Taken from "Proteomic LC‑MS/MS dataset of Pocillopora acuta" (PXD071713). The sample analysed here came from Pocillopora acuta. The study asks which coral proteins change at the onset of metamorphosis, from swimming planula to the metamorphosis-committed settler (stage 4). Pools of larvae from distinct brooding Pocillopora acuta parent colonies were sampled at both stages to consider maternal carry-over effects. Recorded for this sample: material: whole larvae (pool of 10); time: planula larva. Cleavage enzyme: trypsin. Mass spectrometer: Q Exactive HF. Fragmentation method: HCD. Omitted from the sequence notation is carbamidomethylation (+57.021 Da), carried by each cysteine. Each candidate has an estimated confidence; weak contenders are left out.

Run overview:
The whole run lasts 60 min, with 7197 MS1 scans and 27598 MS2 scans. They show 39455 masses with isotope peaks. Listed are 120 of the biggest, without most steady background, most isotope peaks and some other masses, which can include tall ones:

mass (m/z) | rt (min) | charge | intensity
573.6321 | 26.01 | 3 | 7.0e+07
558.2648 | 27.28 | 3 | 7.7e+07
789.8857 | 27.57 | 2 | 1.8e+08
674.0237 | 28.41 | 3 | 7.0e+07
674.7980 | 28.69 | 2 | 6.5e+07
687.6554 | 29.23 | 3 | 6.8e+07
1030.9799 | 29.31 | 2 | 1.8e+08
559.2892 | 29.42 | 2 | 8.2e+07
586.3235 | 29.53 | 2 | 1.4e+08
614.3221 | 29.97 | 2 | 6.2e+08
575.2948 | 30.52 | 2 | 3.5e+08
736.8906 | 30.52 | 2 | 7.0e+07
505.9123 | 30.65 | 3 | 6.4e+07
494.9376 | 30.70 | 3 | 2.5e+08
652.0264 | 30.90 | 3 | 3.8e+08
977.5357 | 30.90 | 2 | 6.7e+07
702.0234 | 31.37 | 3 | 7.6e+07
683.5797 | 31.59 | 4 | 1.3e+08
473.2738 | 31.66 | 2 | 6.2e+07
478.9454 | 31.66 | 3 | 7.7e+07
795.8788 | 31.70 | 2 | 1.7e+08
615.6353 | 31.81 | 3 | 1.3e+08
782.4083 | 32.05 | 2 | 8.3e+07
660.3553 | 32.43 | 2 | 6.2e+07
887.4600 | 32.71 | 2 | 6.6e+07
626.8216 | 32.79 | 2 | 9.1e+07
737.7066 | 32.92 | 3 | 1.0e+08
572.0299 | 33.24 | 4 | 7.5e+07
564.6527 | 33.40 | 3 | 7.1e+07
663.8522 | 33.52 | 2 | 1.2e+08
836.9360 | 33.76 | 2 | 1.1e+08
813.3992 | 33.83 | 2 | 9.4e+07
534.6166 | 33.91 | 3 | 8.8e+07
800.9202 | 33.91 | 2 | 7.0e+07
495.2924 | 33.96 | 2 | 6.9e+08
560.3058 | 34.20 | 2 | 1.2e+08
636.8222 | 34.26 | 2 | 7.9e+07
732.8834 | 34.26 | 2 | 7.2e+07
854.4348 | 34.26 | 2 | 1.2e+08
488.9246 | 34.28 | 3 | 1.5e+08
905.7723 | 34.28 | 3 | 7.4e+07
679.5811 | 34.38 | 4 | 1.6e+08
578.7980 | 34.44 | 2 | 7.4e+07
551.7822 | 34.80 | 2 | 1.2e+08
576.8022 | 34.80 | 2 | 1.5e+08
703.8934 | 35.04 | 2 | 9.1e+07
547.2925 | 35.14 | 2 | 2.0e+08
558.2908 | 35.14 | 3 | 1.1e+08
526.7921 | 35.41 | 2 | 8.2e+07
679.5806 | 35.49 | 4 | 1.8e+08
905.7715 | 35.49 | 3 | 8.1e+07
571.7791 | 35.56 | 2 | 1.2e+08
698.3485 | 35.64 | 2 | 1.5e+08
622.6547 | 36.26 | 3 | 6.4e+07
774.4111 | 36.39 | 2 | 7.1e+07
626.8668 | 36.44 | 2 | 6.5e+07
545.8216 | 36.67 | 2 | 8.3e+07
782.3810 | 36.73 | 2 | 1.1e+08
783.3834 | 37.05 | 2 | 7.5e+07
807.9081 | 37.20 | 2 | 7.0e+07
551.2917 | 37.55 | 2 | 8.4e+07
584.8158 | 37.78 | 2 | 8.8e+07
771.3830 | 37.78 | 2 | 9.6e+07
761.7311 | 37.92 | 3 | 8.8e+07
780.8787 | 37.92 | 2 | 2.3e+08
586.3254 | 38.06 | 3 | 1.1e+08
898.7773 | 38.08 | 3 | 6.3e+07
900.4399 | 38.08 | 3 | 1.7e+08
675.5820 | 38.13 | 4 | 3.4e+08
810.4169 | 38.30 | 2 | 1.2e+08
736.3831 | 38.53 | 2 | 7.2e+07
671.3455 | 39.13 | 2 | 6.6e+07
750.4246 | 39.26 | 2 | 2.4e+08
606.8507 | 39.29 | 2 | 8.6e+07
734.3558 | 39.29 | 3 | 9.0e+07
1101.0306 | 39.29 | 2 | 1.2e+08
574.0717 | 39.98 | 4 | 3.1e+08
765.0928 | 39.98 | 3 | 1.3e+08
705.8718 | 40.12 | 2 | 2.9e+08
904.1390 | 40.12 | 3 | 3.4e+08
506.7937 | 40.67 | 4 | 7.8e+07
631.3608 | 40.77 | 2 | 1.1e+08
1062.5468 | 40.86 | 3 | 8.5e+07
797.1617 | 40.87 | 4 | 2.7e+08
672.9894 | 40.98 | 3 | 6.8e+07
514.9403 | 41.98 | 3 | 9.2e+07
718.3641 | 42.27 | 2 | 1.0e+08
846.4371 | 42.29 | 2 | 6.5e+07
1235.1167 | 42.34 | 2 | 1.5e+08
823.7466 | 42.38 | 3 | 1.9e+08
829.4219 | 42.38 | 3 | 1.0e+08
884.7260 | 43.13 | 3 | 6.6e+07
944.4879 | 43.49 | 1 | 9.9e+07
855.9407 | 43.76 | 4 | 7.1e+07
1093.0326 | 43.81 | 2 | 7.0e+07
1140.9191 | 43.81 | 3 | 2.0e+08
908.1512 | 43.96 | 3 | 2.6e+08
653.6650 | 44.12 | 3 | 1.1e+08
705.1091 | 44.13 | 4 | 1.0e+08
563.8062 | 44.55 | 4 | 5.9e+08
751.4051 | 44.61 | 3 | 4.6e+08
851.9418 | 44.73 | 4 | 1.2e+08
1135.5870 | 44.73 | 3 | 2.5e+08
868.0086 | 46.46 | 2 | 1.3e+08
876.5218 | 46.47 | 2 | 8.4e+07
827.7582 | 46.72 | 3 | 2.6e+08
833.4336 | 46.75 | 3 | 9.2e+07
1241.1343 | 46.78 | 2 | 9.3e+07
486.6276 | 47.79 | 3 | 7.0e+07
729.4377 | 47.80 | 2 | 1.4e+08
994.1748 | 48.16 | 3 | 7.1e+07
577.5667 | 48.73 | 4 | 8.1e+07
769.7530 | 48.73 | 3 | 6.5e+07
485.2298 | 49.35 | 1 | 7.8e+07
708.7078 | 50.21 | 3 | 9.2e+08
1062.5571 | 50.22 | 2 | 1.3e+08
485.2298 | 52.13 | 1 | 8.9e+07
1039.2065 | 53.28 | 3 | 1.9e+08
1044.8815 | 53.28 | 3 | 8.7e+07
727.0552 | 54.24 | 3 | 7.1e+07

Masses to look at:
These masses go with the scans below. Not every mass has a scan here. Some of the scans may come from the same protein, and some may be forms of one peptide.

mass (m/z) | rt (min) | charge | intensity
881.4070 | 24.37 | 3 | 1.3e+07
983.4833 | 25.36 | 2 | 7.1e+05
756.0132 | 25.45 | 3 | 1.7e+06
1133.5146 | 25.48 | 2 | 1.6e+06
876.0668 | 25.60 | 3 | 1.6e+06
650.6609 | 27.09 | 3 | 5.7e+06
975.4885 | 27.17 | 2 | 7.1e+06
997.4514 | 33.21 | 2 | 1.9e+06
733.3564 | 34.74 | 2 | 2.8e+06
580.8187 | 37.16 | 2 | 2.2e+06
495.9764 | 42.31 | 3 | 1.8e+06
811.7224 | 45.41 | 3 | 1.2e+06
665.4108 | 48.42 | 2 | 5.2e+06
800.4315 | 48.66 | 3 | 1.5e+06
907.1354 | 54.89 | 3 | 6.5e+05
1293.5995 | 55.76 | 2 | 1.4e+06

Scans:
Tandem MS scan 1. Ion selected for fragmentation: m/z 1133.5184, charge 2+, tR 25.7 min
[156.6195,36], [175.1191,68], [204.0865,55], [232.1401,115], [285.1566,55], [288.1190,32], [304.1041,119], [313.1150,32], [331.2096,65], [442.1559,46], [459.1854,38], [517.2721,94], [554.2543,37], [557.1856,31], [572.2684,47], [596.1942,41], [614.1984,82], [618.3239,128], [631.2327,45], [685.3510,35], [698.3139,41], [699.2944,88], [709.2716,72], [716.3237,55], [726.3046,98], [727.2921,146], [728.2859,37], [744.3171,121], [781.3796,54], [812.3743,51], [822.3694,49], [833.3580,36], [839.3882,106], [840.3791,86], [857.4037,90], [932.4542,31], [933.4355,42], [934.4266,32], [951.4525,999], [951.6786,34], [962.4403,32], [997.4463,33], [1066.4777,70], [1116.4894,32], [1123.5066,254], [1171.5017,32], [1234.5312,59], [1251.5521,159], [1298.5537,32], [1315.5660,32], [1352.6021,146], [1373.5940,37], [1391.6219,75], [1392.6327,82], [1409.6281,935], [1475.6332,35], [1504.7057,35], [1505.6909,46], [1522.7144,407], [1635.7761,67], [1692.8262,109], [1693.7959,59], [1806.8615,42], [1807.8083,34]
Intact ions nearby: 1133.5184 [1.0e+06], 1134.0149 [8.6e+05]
ID: GDTGENGLIGTQGDP[+15.9949]GYTGEVGR [0.75] / none of these [0.25]
Marked peaks: {"175.12": "y1", "232.14": "y2", "331.21": "y3", "517.27": "y5", "618.32": "y6", "781.38": "y7", "951.45": "y9", "1066.48": "y10", "1123.51": "y11", "1251.55": "y12", "1352.60": "y13", "1409.63": "y14", "1522.71": "y15", "1635.78": "y16", "1692.83": "y17", "1806.86": "y18", "631.23": "b7", "744.32": "b8", "857.40": "b9", "1315.57": "b14", "933.44": "y9-H2O", "934.43": "y9-NH3", "1234.53": "y12-NH3", "1391.62": "y14-H2O", "1504.71": "y15-H2O", "1505.69": "y15-NH3", "313.12": "b4-H2O", "442.16": "b5-H2O", "557.19": "b6-NH3", "614.20": "b7-NH3", "726.30": "b8-H2O", "727.29": "b8-NH3", "839.39": "b9-H2O", "840.38": "b9-NH3", "997.45": "b11-H2O", "1298.55": "b14-NH3", "716.32": "a8", "285.16": "int. NGL", "288.12": "int. TGE", "1392.63": "y14-H2O iso1"}

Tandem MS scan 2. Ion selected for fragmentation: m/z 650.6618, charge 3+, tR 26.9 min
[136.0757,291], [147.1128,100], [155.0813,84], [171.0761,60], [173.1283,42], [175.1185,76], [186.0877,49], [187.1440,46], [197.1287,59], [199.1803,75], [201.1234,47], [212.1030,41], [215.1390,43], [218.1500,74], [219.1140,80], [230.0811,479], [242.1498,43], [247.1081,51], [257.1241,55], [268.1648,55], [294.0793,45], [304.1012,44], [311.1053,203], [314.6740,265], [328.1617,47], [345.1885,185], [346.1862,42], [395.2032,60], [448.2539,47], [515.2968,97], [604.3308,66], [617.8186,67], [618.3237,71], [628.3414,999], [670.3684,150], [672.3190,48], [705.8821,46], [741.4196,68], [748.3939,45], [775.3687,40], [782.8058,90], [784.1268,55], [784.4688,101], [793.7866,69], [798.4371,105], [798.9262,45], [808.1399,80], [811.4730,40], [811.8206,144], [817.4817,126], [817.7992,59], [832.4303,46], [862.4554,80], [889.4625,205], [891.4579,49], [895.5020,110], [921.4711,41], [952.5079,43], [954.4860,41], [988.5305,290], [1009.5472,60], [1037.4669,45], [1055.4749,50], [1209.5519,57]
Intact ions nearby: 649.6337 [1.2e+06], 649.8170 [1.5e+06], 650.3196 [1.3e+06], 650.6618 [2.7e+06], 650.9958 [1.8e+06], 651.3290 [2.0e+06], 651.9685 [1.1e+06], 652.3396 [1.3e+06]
ID: GAIGASGGSGPEGGPGLP[+15.9949]GLP[+15.9949]GR [0.75] / none of these [0.25]
Marked peaks: {"175.12": "y1", "345.19": "y3", "515.30": "y5", "628.34": "y6", "314.67": "y6^2", "741.42": "y7", "798.44": "y8", "895.50": "y9", "448.25": "y9^2", "1009.55": "y11", "618.32": "y13^2", "242.15": "b3", "1055.47": "b14", "1209.55": "b16", "328.16": "y3-NH3", "1037.47": "b14-H2O", "212.10": "int. GGP", "268.16": "int. PGL"}

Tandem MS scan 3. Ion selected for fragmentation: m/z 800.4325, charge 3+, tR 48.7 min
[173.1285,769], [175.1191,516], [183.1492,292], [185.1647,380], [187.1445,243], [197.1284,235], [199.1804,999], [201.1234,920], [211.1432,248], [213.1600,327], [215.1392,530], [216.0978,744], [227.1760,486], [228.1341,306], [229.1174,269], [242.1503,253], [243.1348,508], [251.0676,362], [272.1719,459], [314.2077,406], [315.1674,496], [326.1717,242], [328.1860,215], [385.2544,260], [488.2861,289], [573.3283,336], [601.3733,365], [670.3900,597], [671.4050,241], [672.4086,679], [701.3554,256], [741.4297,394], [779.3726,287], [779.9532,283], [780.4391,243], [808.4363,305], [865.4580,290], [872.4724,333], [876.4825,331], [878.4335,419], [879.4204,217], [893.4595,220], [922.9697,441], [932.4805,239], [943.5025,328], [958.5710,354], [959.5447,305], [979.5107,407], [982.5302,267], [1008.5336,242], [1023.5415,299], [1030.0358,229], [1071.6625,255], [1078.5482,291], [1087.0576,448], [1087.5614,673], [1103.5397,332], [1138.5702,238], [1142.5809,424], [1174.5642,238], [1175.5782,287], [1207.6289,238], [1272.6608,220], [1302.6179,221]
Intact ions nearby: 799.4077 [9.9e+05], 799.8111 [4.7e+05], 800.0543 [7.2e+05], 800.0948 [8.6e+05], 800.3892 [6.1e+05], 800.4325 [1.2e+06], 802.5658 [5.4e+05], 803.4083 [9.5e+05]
ID: SLLVDPGVTVLQACAMAGVEIPR isolated at M+3 [0.99]
Marked peaks: {"175.12": "y1", "272.17": "y2", "385.25": "y3", "670.39": "y6", "741.43": "y7", "872.47": "y8", "943.50": "y9", "1103.54": "y10", "1174.56": "y11", "1302.62": "y12", "201.12": "b2", "314.21": "b3", "173.13": "a2", "228.13": "int. AGV", "328.19": "int. LVD"}

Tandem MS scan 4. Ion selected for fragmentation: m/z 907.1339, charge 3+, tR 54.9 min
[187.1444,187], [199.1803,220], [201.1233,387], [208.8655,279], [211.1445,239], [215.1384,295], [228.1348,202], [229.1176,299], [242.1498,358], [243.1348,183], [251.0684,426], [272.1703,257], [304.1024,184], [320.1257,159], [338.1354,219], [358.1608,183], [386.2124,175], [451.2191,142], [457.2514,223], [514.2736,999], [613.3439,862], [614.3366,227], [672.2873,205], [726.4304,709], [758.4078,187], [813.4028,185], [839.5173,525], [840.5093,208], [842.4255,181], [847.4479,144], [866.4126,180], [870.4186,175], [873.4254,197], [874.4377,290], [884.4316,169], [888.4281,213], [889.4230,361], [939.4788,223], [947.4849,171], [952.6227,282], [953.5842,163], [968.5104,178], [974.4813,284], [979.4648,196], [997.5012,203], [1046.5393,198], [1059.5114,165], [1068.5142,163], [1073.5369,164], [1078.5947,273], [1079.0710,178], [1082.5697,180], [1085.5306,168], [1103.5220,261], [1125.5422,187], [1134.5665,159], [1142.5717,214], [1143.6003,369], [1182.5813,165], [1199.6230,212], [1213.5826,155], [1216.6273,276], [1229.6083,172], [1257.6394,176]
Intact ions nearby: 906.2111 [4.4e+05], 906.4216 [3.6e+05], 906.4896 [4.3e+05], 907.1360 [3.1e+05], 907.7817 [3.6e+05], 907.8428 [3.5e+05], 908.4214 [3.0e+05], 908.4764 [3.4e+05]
ID: SSYIMNSTIAGIEDADVLLIVGANPR [0.90]
Marked peaks: {"272.17": "y2", "386.21": "y3", "457.25": "y4", "514.27": "y5", "613.34": "y6", "726.43": "y7", "839.52": "y8", "338.14": "b3", "451.22": "b4", "1068.51": "b10", "1125.54": "b11", "320.13": "b3-H2O", "979.46": "b9-H2O", "228.13": "int. VGA", "242.15": "int. IAG", "358.16": "int. IED"}

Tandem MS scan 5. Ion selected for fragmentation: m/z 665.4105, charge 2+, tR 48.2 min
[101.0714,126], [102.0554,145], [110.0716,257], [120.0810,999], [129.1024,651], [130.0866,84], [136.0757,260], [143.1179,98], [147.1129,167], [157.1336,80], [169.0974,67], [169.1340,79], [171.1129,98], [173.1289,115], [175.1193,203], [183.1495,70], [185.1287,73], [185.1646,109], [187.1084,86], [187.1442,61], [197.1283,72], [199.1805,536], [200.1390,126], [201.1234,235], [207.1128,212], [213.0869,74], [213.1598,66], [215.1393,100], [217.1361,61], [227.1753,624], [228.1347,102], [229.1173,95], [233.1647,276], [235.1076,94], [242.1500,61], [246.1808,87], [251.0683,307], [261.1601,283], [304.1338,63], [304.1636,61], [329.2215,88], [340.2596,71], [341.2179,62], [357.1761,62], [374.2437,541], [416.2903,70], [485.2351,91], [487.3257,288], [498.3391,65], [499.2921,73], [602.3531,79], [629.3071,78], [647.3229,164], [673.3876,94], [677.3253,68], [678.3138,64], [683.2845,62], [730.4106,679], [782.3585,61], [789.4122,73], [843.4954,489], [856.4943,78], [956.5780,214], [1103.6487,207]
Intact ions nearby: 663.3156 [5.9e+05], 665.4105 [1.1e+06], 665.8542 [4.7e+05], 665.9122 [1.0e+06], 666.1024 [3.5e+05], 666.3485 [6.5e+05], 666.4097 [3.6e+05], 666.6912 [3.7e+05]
ID: LLFLLGADAGLVK [0.99]
Marked peaks: {"147.11": "y1", "246.18": "y2", "416.29": "y4", "602.35": "y6", "673.39": "y7", "730.41": "y8", "956.58": "y10", "1103.65": "y11", "227.18": "b2", "374.24": "b3", "487.33": "b4", "843.50": "b8", "129.10": "y1-H2O", "130.09": "y1-NH3", "199.18": "a2", "143.12": "int. LG-CO", "171.11": "int. LG", "185.16": "int. LV-CO", "213.16": "int. LV", "233.16": "int. LF-CO", "242.15": "int. LGA", "261.16": "int. LF", "341.22": "int. AGLV", "357.18": "int. LGAD", "120.08": "imm. F"}

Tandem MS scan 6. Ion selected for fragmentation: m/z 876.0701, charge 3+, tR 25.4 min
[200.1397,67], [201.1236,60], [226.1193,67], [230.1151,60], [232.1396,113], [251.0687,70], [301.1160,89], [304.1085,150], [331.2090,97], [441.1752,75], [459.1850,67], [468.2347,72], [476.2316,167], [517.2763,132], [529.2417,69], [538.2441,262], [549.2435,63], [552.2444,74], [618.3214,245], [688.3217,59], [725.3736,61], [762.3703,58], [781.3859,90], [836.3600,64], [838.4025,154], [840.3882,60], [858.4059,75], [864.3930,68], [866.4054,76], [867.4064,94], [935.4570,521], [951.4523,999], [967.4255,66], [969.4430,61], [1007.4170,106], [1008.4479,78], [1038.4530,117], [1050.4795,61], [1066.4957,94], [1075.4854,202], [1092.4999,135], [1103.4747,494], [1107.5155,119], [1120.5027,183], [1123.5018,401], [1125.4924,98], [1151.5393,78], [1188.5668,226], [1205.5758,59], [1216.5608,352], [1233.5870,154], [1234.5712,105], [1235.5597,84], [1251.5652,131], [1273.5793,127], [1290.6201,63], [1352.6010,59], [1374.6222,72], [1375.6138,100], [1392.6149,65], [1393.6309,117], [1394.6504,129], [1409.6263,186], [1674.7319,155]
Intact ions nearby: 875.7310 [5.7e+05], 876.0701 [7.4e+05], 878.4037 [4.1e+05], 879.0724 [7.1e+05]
ID: GYRGDTGENGLIGTQGDPGYTGEVGR [0.90]
Marked peaks: {"232.14": "y2", "331.21": "y3", "517.28": "y5", "618.32": "y6", "781.39": "y7", "838.40": "y8", "935.46": "y9", "468.23": "y9^2", "1050.48": "y10", "1107.52": "y11", "1235.56": "y12", "1393.63": "y14", "549.24": "b5", "836.36": "b8", "1007.42": "b10", "1120.50": "b11", "1233.59": "b12", "1290.62": "b13", "1375.61": "y14-H2O", "688.32": "y14-H2O^2", "951.45": "y19-H2O^2", "1103.47": "b11-NH3", "552.24": "b11-NH3^2", "1216.56": "b12-NH3", "1273.58": "b13-NH3", "1374.62": "b14-NH3", "1674.73": "b17-NH3", "1075.49": "b22-NH3^2", "230.12": "int. TQ", "301.12": "int. GEN"}

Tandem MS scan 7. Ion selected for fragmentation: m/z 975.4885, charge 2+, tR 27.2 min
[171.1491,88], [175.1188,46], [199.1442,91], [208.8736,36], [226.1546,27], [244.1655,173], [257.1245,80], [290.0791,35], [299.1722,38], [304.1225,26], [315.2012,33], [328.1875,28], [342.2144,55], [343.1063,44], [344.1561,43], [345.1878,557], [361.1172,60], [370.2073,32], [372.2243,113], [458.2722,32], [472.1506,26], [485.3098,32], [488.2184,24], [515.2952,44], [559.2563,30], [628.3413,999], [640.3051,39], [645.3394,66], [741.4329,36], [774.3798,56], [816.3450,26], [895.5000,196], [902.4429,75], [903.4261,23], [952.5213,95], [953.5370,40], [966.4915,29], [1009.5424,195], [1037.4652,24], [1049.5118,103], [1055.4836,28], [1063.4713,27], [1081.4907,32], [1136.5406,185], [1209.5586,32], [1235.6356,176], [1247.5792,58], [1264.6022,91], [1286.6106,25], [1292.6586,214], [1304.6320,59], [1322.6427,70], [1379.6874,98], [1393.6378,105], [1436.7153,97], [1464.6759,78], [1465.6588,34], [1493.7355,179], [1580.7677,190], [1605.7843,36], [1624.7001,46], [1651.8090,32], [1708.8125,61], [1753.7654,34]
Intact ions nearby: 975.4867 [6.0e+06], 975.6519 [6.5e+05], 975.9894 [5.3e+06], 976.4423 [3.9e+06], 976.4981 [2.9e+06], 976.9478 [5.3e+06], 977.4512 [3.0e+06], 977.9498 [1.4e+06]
ID: GAIGASGGSGPEGGPGLP[+15.9949]GLP[+15.9949]GR [0.75] / none of these [0.25]
Marked peaks: {"175.12": "y1", "345.19": "y3", "458.27": "y4", "515.30": "y5", "628.34": "y6", "741.43": "y7", "895.50": "y9", "952.52": "y10", "1009.54": "y11", "1235.64": "y13", "1292.66": "y14", "1379.69": "y15", "1436.72": "y16", "1493.74": "y17", "1580.77": "y18", "1651.81": "y19", "1708.81": "y20", "299.17": "b4", "370.21": "b5", "1055.48": "b14", "1209.56": "b16", "1322.64": "b17", "1605.78": "b20", "902.44": "y21-H2O^2", "640.31": "b9-H2O", "1037.47": "b14-H2O", "1304.63": "b17-H2O", "342.21": "a5", "966.49": "p-H2O^2"}

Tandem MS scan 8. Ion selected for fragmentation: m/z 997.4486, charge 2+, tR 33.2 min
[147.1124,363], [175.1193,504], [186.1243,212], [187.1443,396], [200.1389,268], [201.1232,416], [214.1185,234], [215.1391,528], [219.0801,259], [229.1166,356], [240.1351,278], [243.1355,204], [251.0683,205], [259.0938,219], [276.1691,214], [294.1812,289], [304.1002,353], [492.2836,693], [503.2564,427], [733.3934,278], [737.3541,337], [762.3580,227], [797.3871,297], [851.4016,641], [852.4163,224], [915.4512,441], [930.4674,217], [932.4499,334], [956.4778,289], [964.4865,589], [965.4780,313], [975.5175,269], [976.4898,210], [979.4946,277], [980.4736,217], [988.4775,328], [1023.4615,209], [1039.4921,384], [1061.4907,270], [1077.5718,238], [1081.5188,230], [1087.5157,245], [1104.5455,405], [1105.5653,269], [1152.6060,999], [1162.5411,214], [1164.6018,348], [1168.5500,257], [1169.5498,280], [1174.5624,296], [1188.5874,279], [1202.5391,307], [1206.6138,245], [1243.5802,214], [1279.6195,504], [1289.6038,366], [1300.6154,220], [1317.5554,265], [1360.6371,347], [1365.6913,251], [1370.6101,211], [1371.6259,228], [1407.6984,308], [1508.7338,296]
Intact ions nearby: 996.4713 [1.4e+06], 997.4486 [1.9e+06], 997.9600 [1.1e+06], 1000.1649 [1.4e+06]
ID: TLVDTFDYNYHDSFTR [0.90]
Marked peaks: {"175.12": "y1", "276.17": "y2", "762.36": "y6", "1202.54": "y9", "1317.56": "y10", "215.14": "b2", "187.14": "a2"}

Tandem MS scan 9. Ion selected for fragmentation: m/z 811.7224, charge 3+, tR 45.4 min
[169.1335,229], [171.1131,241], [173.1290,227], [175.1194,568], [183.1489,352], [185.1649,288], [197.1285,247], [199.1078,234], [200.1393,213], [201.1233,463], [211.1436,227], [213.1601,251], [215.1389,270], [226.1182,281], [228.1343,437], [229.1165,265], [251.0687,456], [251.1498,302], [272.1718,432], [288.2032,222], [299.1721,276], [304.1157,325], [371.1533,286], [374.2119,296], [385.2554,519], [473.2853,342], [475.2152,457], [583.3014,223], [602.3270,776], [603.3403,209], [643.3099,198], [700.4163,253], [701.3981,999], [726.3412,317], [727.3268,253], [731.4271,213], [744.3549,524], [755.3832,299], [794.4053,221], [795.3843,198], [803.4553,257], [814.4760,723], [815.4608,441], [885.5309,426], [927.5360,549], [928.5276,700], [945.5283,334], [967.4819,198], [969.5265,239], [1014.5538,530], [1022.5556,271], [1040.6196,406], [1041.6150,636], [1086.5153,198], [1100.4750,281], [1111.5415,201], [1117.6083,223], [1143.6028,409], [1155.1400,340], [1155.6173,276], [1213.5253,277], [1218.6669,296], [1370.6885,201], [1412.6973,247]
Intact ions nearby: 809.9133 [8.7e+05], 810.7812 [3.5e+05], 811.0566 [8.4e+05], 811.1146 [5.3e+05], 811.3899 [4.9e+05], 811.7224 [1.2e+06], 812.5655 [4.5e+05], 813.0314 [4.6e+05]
ID: DDKGNLTPCTWEEALVEVAQR isolated at M+2 [0.99]
Marked peaks: {"175.12": "y1", "374.21": "y3", "473.29": "y4", "602.33": "y5", "701.40": "y6", "814.48": "y7", "885.53": "y8", "1014.55": "y9", "1143.60": "y10", "643.31": "b6", "744.35": "b7", "1412.70": "y12-H2O", "726.34": "b7-H2O", "727.33": "b7-NH3", "299.17": "int. VAQ"}

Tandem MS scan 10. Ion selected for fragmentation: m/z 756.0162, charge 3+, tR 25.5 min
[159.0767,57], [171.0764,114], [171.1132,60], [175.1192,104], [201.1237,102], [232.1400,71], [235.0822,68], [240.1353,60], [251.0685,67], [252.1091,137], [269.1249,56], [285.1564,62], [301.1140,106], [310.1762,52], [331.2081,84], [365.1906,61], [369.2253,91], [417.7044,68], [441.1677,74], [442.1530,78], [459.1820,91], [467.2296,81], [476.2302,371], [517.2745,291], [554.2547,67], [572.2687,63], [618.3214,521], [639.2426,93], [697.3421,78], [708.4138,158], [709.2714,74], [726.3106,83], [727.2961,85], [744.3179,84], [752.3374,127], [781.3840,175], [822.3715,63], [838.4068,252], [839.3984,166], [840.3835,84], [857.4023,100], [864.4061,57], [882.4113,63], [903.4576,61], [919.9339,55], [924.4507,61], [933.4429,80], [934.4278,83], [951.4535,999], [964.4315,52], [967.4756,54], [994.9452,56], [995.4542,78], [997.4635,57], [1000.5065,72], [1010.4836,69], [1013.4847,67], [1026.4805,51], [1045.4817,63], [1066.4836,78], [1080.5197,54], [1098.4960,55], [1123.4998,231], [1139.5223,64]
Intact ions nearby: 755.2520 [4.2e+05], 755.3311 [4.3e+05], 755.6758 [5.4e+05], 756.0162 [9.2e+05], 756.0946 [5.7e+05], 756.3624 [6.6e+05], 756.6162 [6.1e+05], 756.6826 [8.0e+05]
Relative to scan 6, the neutral mass is about 360.16 Da lighter. Shared peaks include scan 6's y2, y3, y5, y6, y7 and y8.
ID: GDTGENGLIGTQGDP[+15.9949]GYTGEVGR [0.75] / none of these [0.25]
Marked peaks: {"175.12": "y1", "232.14": "y2", "331.21": "y3", "517.27": "y5", "618.32": "y6", "781.38": "y7", "838.41": "y8", "951.45": "y9", "476.23": "y9^2", "1066.48": "y10", "1123.50": "y11", "744.32": "b8", "857.40": "b9", "933.44": "y9-H2O", "934.43": "y9-NH3", "467.23": "y9-H2O^2", "442.15": "b5-H2O", "726.31": "b8-H2O", "727.30": "b8-NH3", "839.40": "b9-H2O", "840.38": "b9-NH3", "997.46": "b11-H2O", "159.08": "int. TG", "171.08": "int. P[+15.9949]G", "171.11": "int. GL", "285.16": "int. NGL", "301.11": "int. GEN"}

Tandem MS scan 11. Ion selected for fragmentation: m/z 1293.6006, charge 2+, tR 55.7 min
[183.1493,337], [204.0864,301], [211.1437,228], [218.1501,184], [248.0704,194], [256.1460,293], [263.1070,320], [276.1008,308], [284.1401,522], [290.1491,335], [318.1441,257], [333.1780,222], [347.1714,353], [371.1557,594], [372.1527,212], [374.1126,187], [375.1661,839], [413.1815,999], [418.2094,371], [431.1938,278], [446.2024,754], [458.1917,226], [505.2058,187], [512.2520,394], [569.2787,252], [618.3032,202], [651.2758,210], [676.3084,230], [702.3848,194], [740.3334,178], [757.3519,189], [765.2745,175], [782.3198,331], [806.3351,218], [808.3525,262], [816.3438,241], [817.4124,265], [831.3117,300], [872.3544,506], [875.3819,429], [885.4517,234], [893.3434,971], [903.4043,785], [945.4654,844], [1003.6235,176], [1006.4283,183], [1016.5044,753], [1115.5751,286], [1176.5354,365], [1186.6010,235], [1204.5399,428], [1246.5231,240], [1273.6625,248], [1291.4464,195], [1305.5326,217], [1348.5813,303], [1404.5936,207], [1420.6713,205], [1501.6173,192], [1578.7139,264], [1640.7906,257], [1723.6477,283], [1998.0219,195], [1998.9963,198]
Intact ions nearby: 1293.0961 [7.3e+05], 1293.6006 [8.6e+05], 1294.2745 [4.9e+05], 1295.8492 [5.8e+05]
ID: no reliable match

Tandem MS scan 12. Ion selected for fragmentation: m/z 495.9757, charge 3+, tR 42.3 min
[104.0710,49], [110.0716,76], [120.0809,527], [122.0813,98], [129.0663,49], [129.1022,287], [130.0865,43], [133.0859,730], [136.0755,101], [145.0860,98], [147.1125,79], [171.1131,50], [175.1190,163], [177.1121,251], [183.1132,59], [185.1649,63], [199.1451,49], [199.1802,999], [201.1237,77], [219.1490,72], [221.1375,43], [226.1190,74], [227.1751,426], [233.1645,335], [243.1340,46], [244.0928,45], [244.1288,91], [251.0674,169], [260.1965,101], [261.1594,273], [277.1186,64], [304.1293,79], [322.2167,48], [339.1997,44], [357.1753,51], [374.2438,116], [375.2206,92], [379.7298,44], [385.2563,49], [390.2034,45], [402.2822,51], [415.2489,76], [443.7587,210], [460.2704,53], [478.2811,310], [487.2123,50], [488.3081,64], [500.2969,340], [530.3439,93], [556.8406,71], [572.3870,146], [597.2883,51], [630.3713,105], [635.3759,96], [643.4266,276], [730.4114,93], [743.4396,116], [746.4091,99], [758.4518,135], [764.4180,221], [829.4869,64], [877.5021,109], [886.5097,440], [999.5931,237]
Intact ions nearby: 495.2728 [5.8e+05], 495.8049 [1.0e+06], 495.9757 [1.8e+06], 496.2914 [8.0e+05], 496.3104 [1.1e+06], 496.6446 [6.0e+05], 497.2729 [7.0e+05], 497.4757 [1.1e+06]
Compared with scan 5, this peptide measures about 156.10 Da heavier. The peaks in common include that scan's b2 and b3. Shifted by that mass: scan 5's y2 to 402.28 (y3 here), y4 to 572.39 (y5 here), y6 to 758.45 (y7 here), y7 to 829.49 (y8 here), y8 to 886.51 (y9 here).
ID: LLFLLGADAGLVKR [0.99]
Marked peaks: {"175.12": "y1", "402.28": "y3", "572.39": "y5", "643.43": "y6", "322.22": "y6^2", "758.45": "y7", "379.73": "y7^2", "829.49": "y8", "415.25": "y8^2", "886.51": "y9", "443.76": "y9^2", "999.59": "y10", "500.30": "y10^2", "556.84": "y11^2", "630.37": "y12^2", "227.18": "b2", "374.24": "b3", "385.26": "y3-NH3", "199.18": "a2", "129.07": "int. GA", "171.11": "int. LG", "233.16": "int. LF-CO", "244.09": "int. GAD", "261.16": "int. LF", "357.18": "int. LGAD", "120.08": "imm. F"}

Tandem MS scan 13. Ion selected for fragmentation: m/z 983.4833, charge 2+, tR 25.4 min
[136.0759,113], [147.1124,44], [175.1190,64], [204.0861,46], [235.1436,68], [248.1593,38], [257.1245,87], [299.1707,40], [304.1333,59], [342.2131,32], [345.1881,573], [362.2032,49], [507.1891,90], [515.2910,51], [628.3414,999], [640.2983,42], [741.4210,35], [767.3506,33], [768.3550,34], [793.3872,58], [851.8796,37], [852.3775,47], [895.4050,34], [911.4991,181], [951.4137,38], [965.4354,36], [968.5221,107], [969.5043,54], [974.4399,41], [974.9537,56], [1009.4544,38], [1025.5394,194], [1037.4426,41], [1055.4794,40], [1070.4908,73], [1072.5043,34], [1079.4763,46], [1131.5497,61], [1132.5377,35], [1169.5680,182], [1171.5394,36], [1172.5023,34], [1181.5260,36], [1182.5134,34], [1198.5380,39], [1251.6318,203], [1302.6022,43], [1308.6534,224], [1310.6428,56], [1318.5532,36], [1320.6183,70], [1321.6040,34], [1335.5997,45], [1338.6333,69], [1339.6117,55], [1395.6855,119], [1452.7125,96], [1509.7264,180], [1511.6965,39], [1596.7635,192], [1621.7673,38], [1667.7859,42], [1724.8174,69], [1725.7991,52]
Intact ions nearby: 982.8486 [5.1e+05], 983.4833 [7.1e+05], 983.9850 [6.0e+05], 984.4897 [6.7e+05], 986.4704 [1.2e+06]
ID: GAIGASGGSGPEGGP[+15.9949]GLP[+15.9949]GLP[+15.9949]GR [0.75] / none of these [0.25]
Marked peaks: {"175.12": "y1", "345.19": "y3", "515.29": "y5", "628.34": "y6", "741.42": "y7", "911.50": "y9", "968.52": "y10", "1025.54": "y11", "1251.63": "y13", "1308.65": "y14", "1395.69": "y15", "1452.71": "y16", "1509.73": "y17", "1596.76": "y18", "1667.79": "y19", "1724.82": "y20", "299.17": "b4", "1055.48": "b14", "1338.63": "b17", "1621.77": "b20", "640.30": "b9-H2O", "1320.62": "b17-H2O"}

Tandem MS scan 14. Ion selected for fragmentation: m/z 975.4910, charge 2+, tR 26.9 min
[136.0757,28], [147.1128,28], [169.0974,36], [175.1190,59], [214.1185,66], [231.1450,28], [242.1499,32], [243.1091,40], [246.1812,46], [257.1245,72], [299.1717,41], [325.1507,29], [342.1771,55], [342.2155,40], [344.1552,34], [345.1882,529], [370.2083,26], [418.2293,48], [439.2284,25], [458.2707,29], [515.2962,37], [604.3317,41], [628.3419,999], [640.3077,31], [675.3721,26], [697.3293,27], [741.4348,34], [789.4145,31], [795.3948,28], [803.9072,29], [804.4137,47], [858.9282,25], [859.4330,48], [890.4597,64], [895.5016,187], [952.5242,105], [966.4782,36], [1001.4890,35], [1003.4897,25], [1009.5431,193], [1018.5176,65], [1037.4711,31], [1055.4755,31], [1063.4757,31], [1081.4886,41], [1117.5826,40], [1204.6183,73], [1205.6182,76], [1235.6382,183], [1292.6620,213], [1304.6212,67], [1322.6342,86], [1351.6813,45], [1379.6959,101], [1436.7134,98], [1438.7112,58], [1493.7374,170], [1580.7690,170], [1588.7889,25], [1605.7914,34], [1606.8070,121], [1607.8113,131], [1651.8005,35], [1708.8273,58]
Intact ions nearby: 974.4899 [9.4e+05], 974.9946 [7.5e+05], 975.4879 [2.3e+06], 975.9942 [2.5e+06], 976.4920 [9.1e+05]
ID: GAIGASGGSGPEGGPGLP[+15.9949]GLP[+15.9949]GR [0.75] / none of these [0.25]
Marked peaks: {"175.12": "y1", "345.19": "y3", "458.27": "y4", "515.30": "y5", "628.34": "y6", "895.50": "y9", "952.52": "y10", "1009.54": "y11", "1235.64": "y13", "1292.66": "y14", "1379.70": "y15", "1436.71": "y16", "1493.74": "y17", "1580.77": "y18", "1651.80": "y19", "1708.83": "y20", "242.15": "b3", "299.17": "b4", "370.21": "b5", "1055.48": "b14", "1322.63": "b17", "1605.79": "b20", "439.23": "b6-H2O", "640.31": "b9-H2O", "697.33": "b10-H2O", "1037.47": "b14-H2O", "1304.62": "b17-H2O", "342.22": "a5", "966.48": "p-H2O^2"}

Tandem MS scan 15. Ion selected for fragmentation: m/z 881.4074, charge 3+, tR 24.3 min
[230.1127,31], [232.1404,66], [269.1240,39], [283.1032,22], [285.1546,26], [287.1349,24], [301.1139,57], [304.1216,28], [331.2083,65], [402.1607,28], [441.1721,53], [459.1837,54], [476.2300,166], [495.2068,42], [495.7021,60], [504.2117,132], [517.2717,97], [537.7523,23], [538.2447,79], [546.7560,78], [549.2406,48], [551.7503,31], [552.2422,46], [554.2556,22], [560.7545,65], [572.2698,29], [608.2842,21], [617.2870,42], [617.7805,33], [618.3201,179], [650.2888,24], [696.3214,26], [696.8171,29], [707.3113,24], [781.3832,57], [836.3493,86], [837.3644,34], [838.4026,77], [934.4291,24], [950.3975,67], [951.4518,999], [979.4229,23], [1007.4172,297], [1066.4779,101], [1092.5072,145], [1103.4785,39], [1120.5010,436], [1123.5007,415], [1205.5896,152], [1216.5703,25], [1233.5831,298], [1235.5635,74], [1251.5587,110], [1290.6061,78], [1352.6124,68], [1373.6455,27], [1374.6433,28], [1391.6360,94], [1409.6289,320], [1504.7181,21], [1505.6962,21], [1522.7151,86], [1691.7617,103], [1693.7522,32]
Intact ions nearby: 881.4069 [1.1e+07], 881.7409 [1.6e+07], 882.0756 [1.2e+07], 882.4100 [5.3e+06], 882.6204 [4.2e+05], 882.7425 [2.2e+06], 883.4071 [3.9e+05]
Compared with scan 6, this peptide measures about 16.01 Da heavier. Shared peaks include that scan's b12, b13, y2, y3, y5, y6, y7 and y8. Shifted by that mass, divided by the ion's charge: scan 6's y9 to 951.45, y9^2 to 476.23, y10 to 1066.48, y12 to 1251.56, y14 to 1409.63.
ID: GYRGDTGENGLIGTQGDP[+15.9949]GYTGEVGR [0.75] / none of these [0.25]
Marked peaks: {"232.14": "y2", "331.21": "y3", "517.27": "y5", "618.32": "y6", "781.38": "y7", "838.40": "y8", "951.45": "y9", "476.23": "y9^2", "1066.48": "y10", "1123.50": "y11", "1251.56": "y12", "1352.61": "y13", "1409.63": "y14", "1522.72": "y15", "549.24": "b5", "650.29": "b6", "707.31": "b7", "836.35": "b8", "950.40": "b9", "1007.42": "b10", "504.21": "b10^2", "1120.50": "b11", "560.75": "b11^2", "1233.58": "b12", "1290.61": "b13", "1691.76": "b17", "934.43": "y9-NH3", "1505.70": "y15-NH3", "495.21": "b10-H2O^2", "495.70": "b10-NH3^2", "1103.48": "b11-NH3", "551.75": "b11-H2O^2", "552.24": "b11-NH3^2", "1373.65": "b14-H2O", "979.42": "a10", "1092.51": "a11", "1205.59": "a12", "230.11": "int. TQ", "269.12": "int. GTQ-H2O", "283.10": "int. GEN-H2O", "285.15": "int. NGL", "287.13": "int. GTQ", "301.11": "int. GEN", "402.16": "int. TGEN", "1374.64": "b14-H2O iso1"}

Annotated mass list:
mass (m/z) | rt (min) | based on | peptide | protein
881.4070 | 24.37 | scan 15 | GYRGDTGENGLIGTQGDP[+15.9949]GYTGEVGR (uncertain) | Fibrillar collagen NC1 domain-containing protein (A0A3M6URR0), if the peptide is right
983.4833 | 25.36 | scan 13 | GAIGASGGSGPEGGP[+15.9949]GLP[+15.9949]GLP[+15.9949]GR (uncertain) | Fibrillar collagen NC1 domain-containing protein (A0A3M6URR0), if the peptide is right
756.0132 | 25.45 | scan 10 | GDTGENGLIGTQGDP[+15.9949]GYTGEVGR (uncertain) | Fibrillar collagen NC1 domain-containing protein (A0A3M6URR0), if the peptide is right
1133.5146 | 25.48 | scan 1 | GDTGENGLIGTQGDP[+15.9949]GYTGEVGR (uncertain) | Fibrillar collagen NC1 domain-containing protein (A0A3M6URR0), if the peptide is right
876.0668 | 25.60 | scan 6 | GYRGDTGENGLIGTQGDPGYTGEVGR | Fibrillar collagen NC1 domain-containing protein (A0A3M6URR0)
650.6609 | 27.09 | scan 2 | GAIGASGGSGPEGGPGLP[+15.9949]GLP[+15.9949]GR (uncertain) | Fibrillar collagen NC1 domain-containing protein (A0A3M6URR0), if the peptide is right
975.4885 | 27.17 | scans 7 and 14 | GAIGASGGSGPEGGPGLP[+15.9949]GLP[+15.9949]GR (uncertain) | Fibrillar collagen NC1 domain-containing protein (A0A3M6URR0), if the peptide is right
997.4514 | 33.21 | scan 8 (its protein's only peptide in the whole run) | TLVDTFDYNYHDSFTR | SLIT-ROBO Rho GTPase-activating protein 1 (A0A3M6UGV1) (rests on one peptide)
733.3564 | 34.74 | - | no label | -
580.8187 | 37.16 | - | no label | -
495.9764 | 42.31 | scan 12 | LLFLLGADAGLVKR | NADH-ubiquinone oxidoreductase 75 kDa subunit, mitochondrial (A0A3M6UVB5)
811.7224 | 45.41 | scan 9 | DDKGNLTPCTWEEALVEVAQR isolated at M+2 | NADH-ubiquinone oxidoreductase 75 kDa subunit, mitochondrial (A0A3M6UVB5)
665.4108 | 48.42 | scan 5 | LLFLLGADAGLVK | NADH-ubiquinone oxidoreductase 75 kDa subunit, mitochondrial (A0A3M6UVB5)
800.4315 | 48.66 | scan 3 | SLLVDPGVTVLQACAMAGVEIPR isolated at M+3 | NADH-ubiquinone oxidoreductase 75 kDa subunit, mitochondrial (A0A3M6UVB5)
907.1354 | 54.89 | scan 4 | SSYIMNSTIAGIEDADVLLIVGANPR | NADH-ubiquinone oxidoreductase 75 kDa subunit, mitochondrial (A0A3M6UVB5)
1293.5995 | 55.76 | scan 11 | no label | -

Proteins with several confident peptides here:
- Scans 3, 4, 5, 9 and 12: 5 peptides of NADH-ubiquinone oxidoreductase 75 kDa subunit, mitochondrial (pdam_00005805, A0A3M6UVB5, Pocillopora damicornis). These scans cover residues 46-68, 292-312, 366-391 and 526-539 of its 700 residues.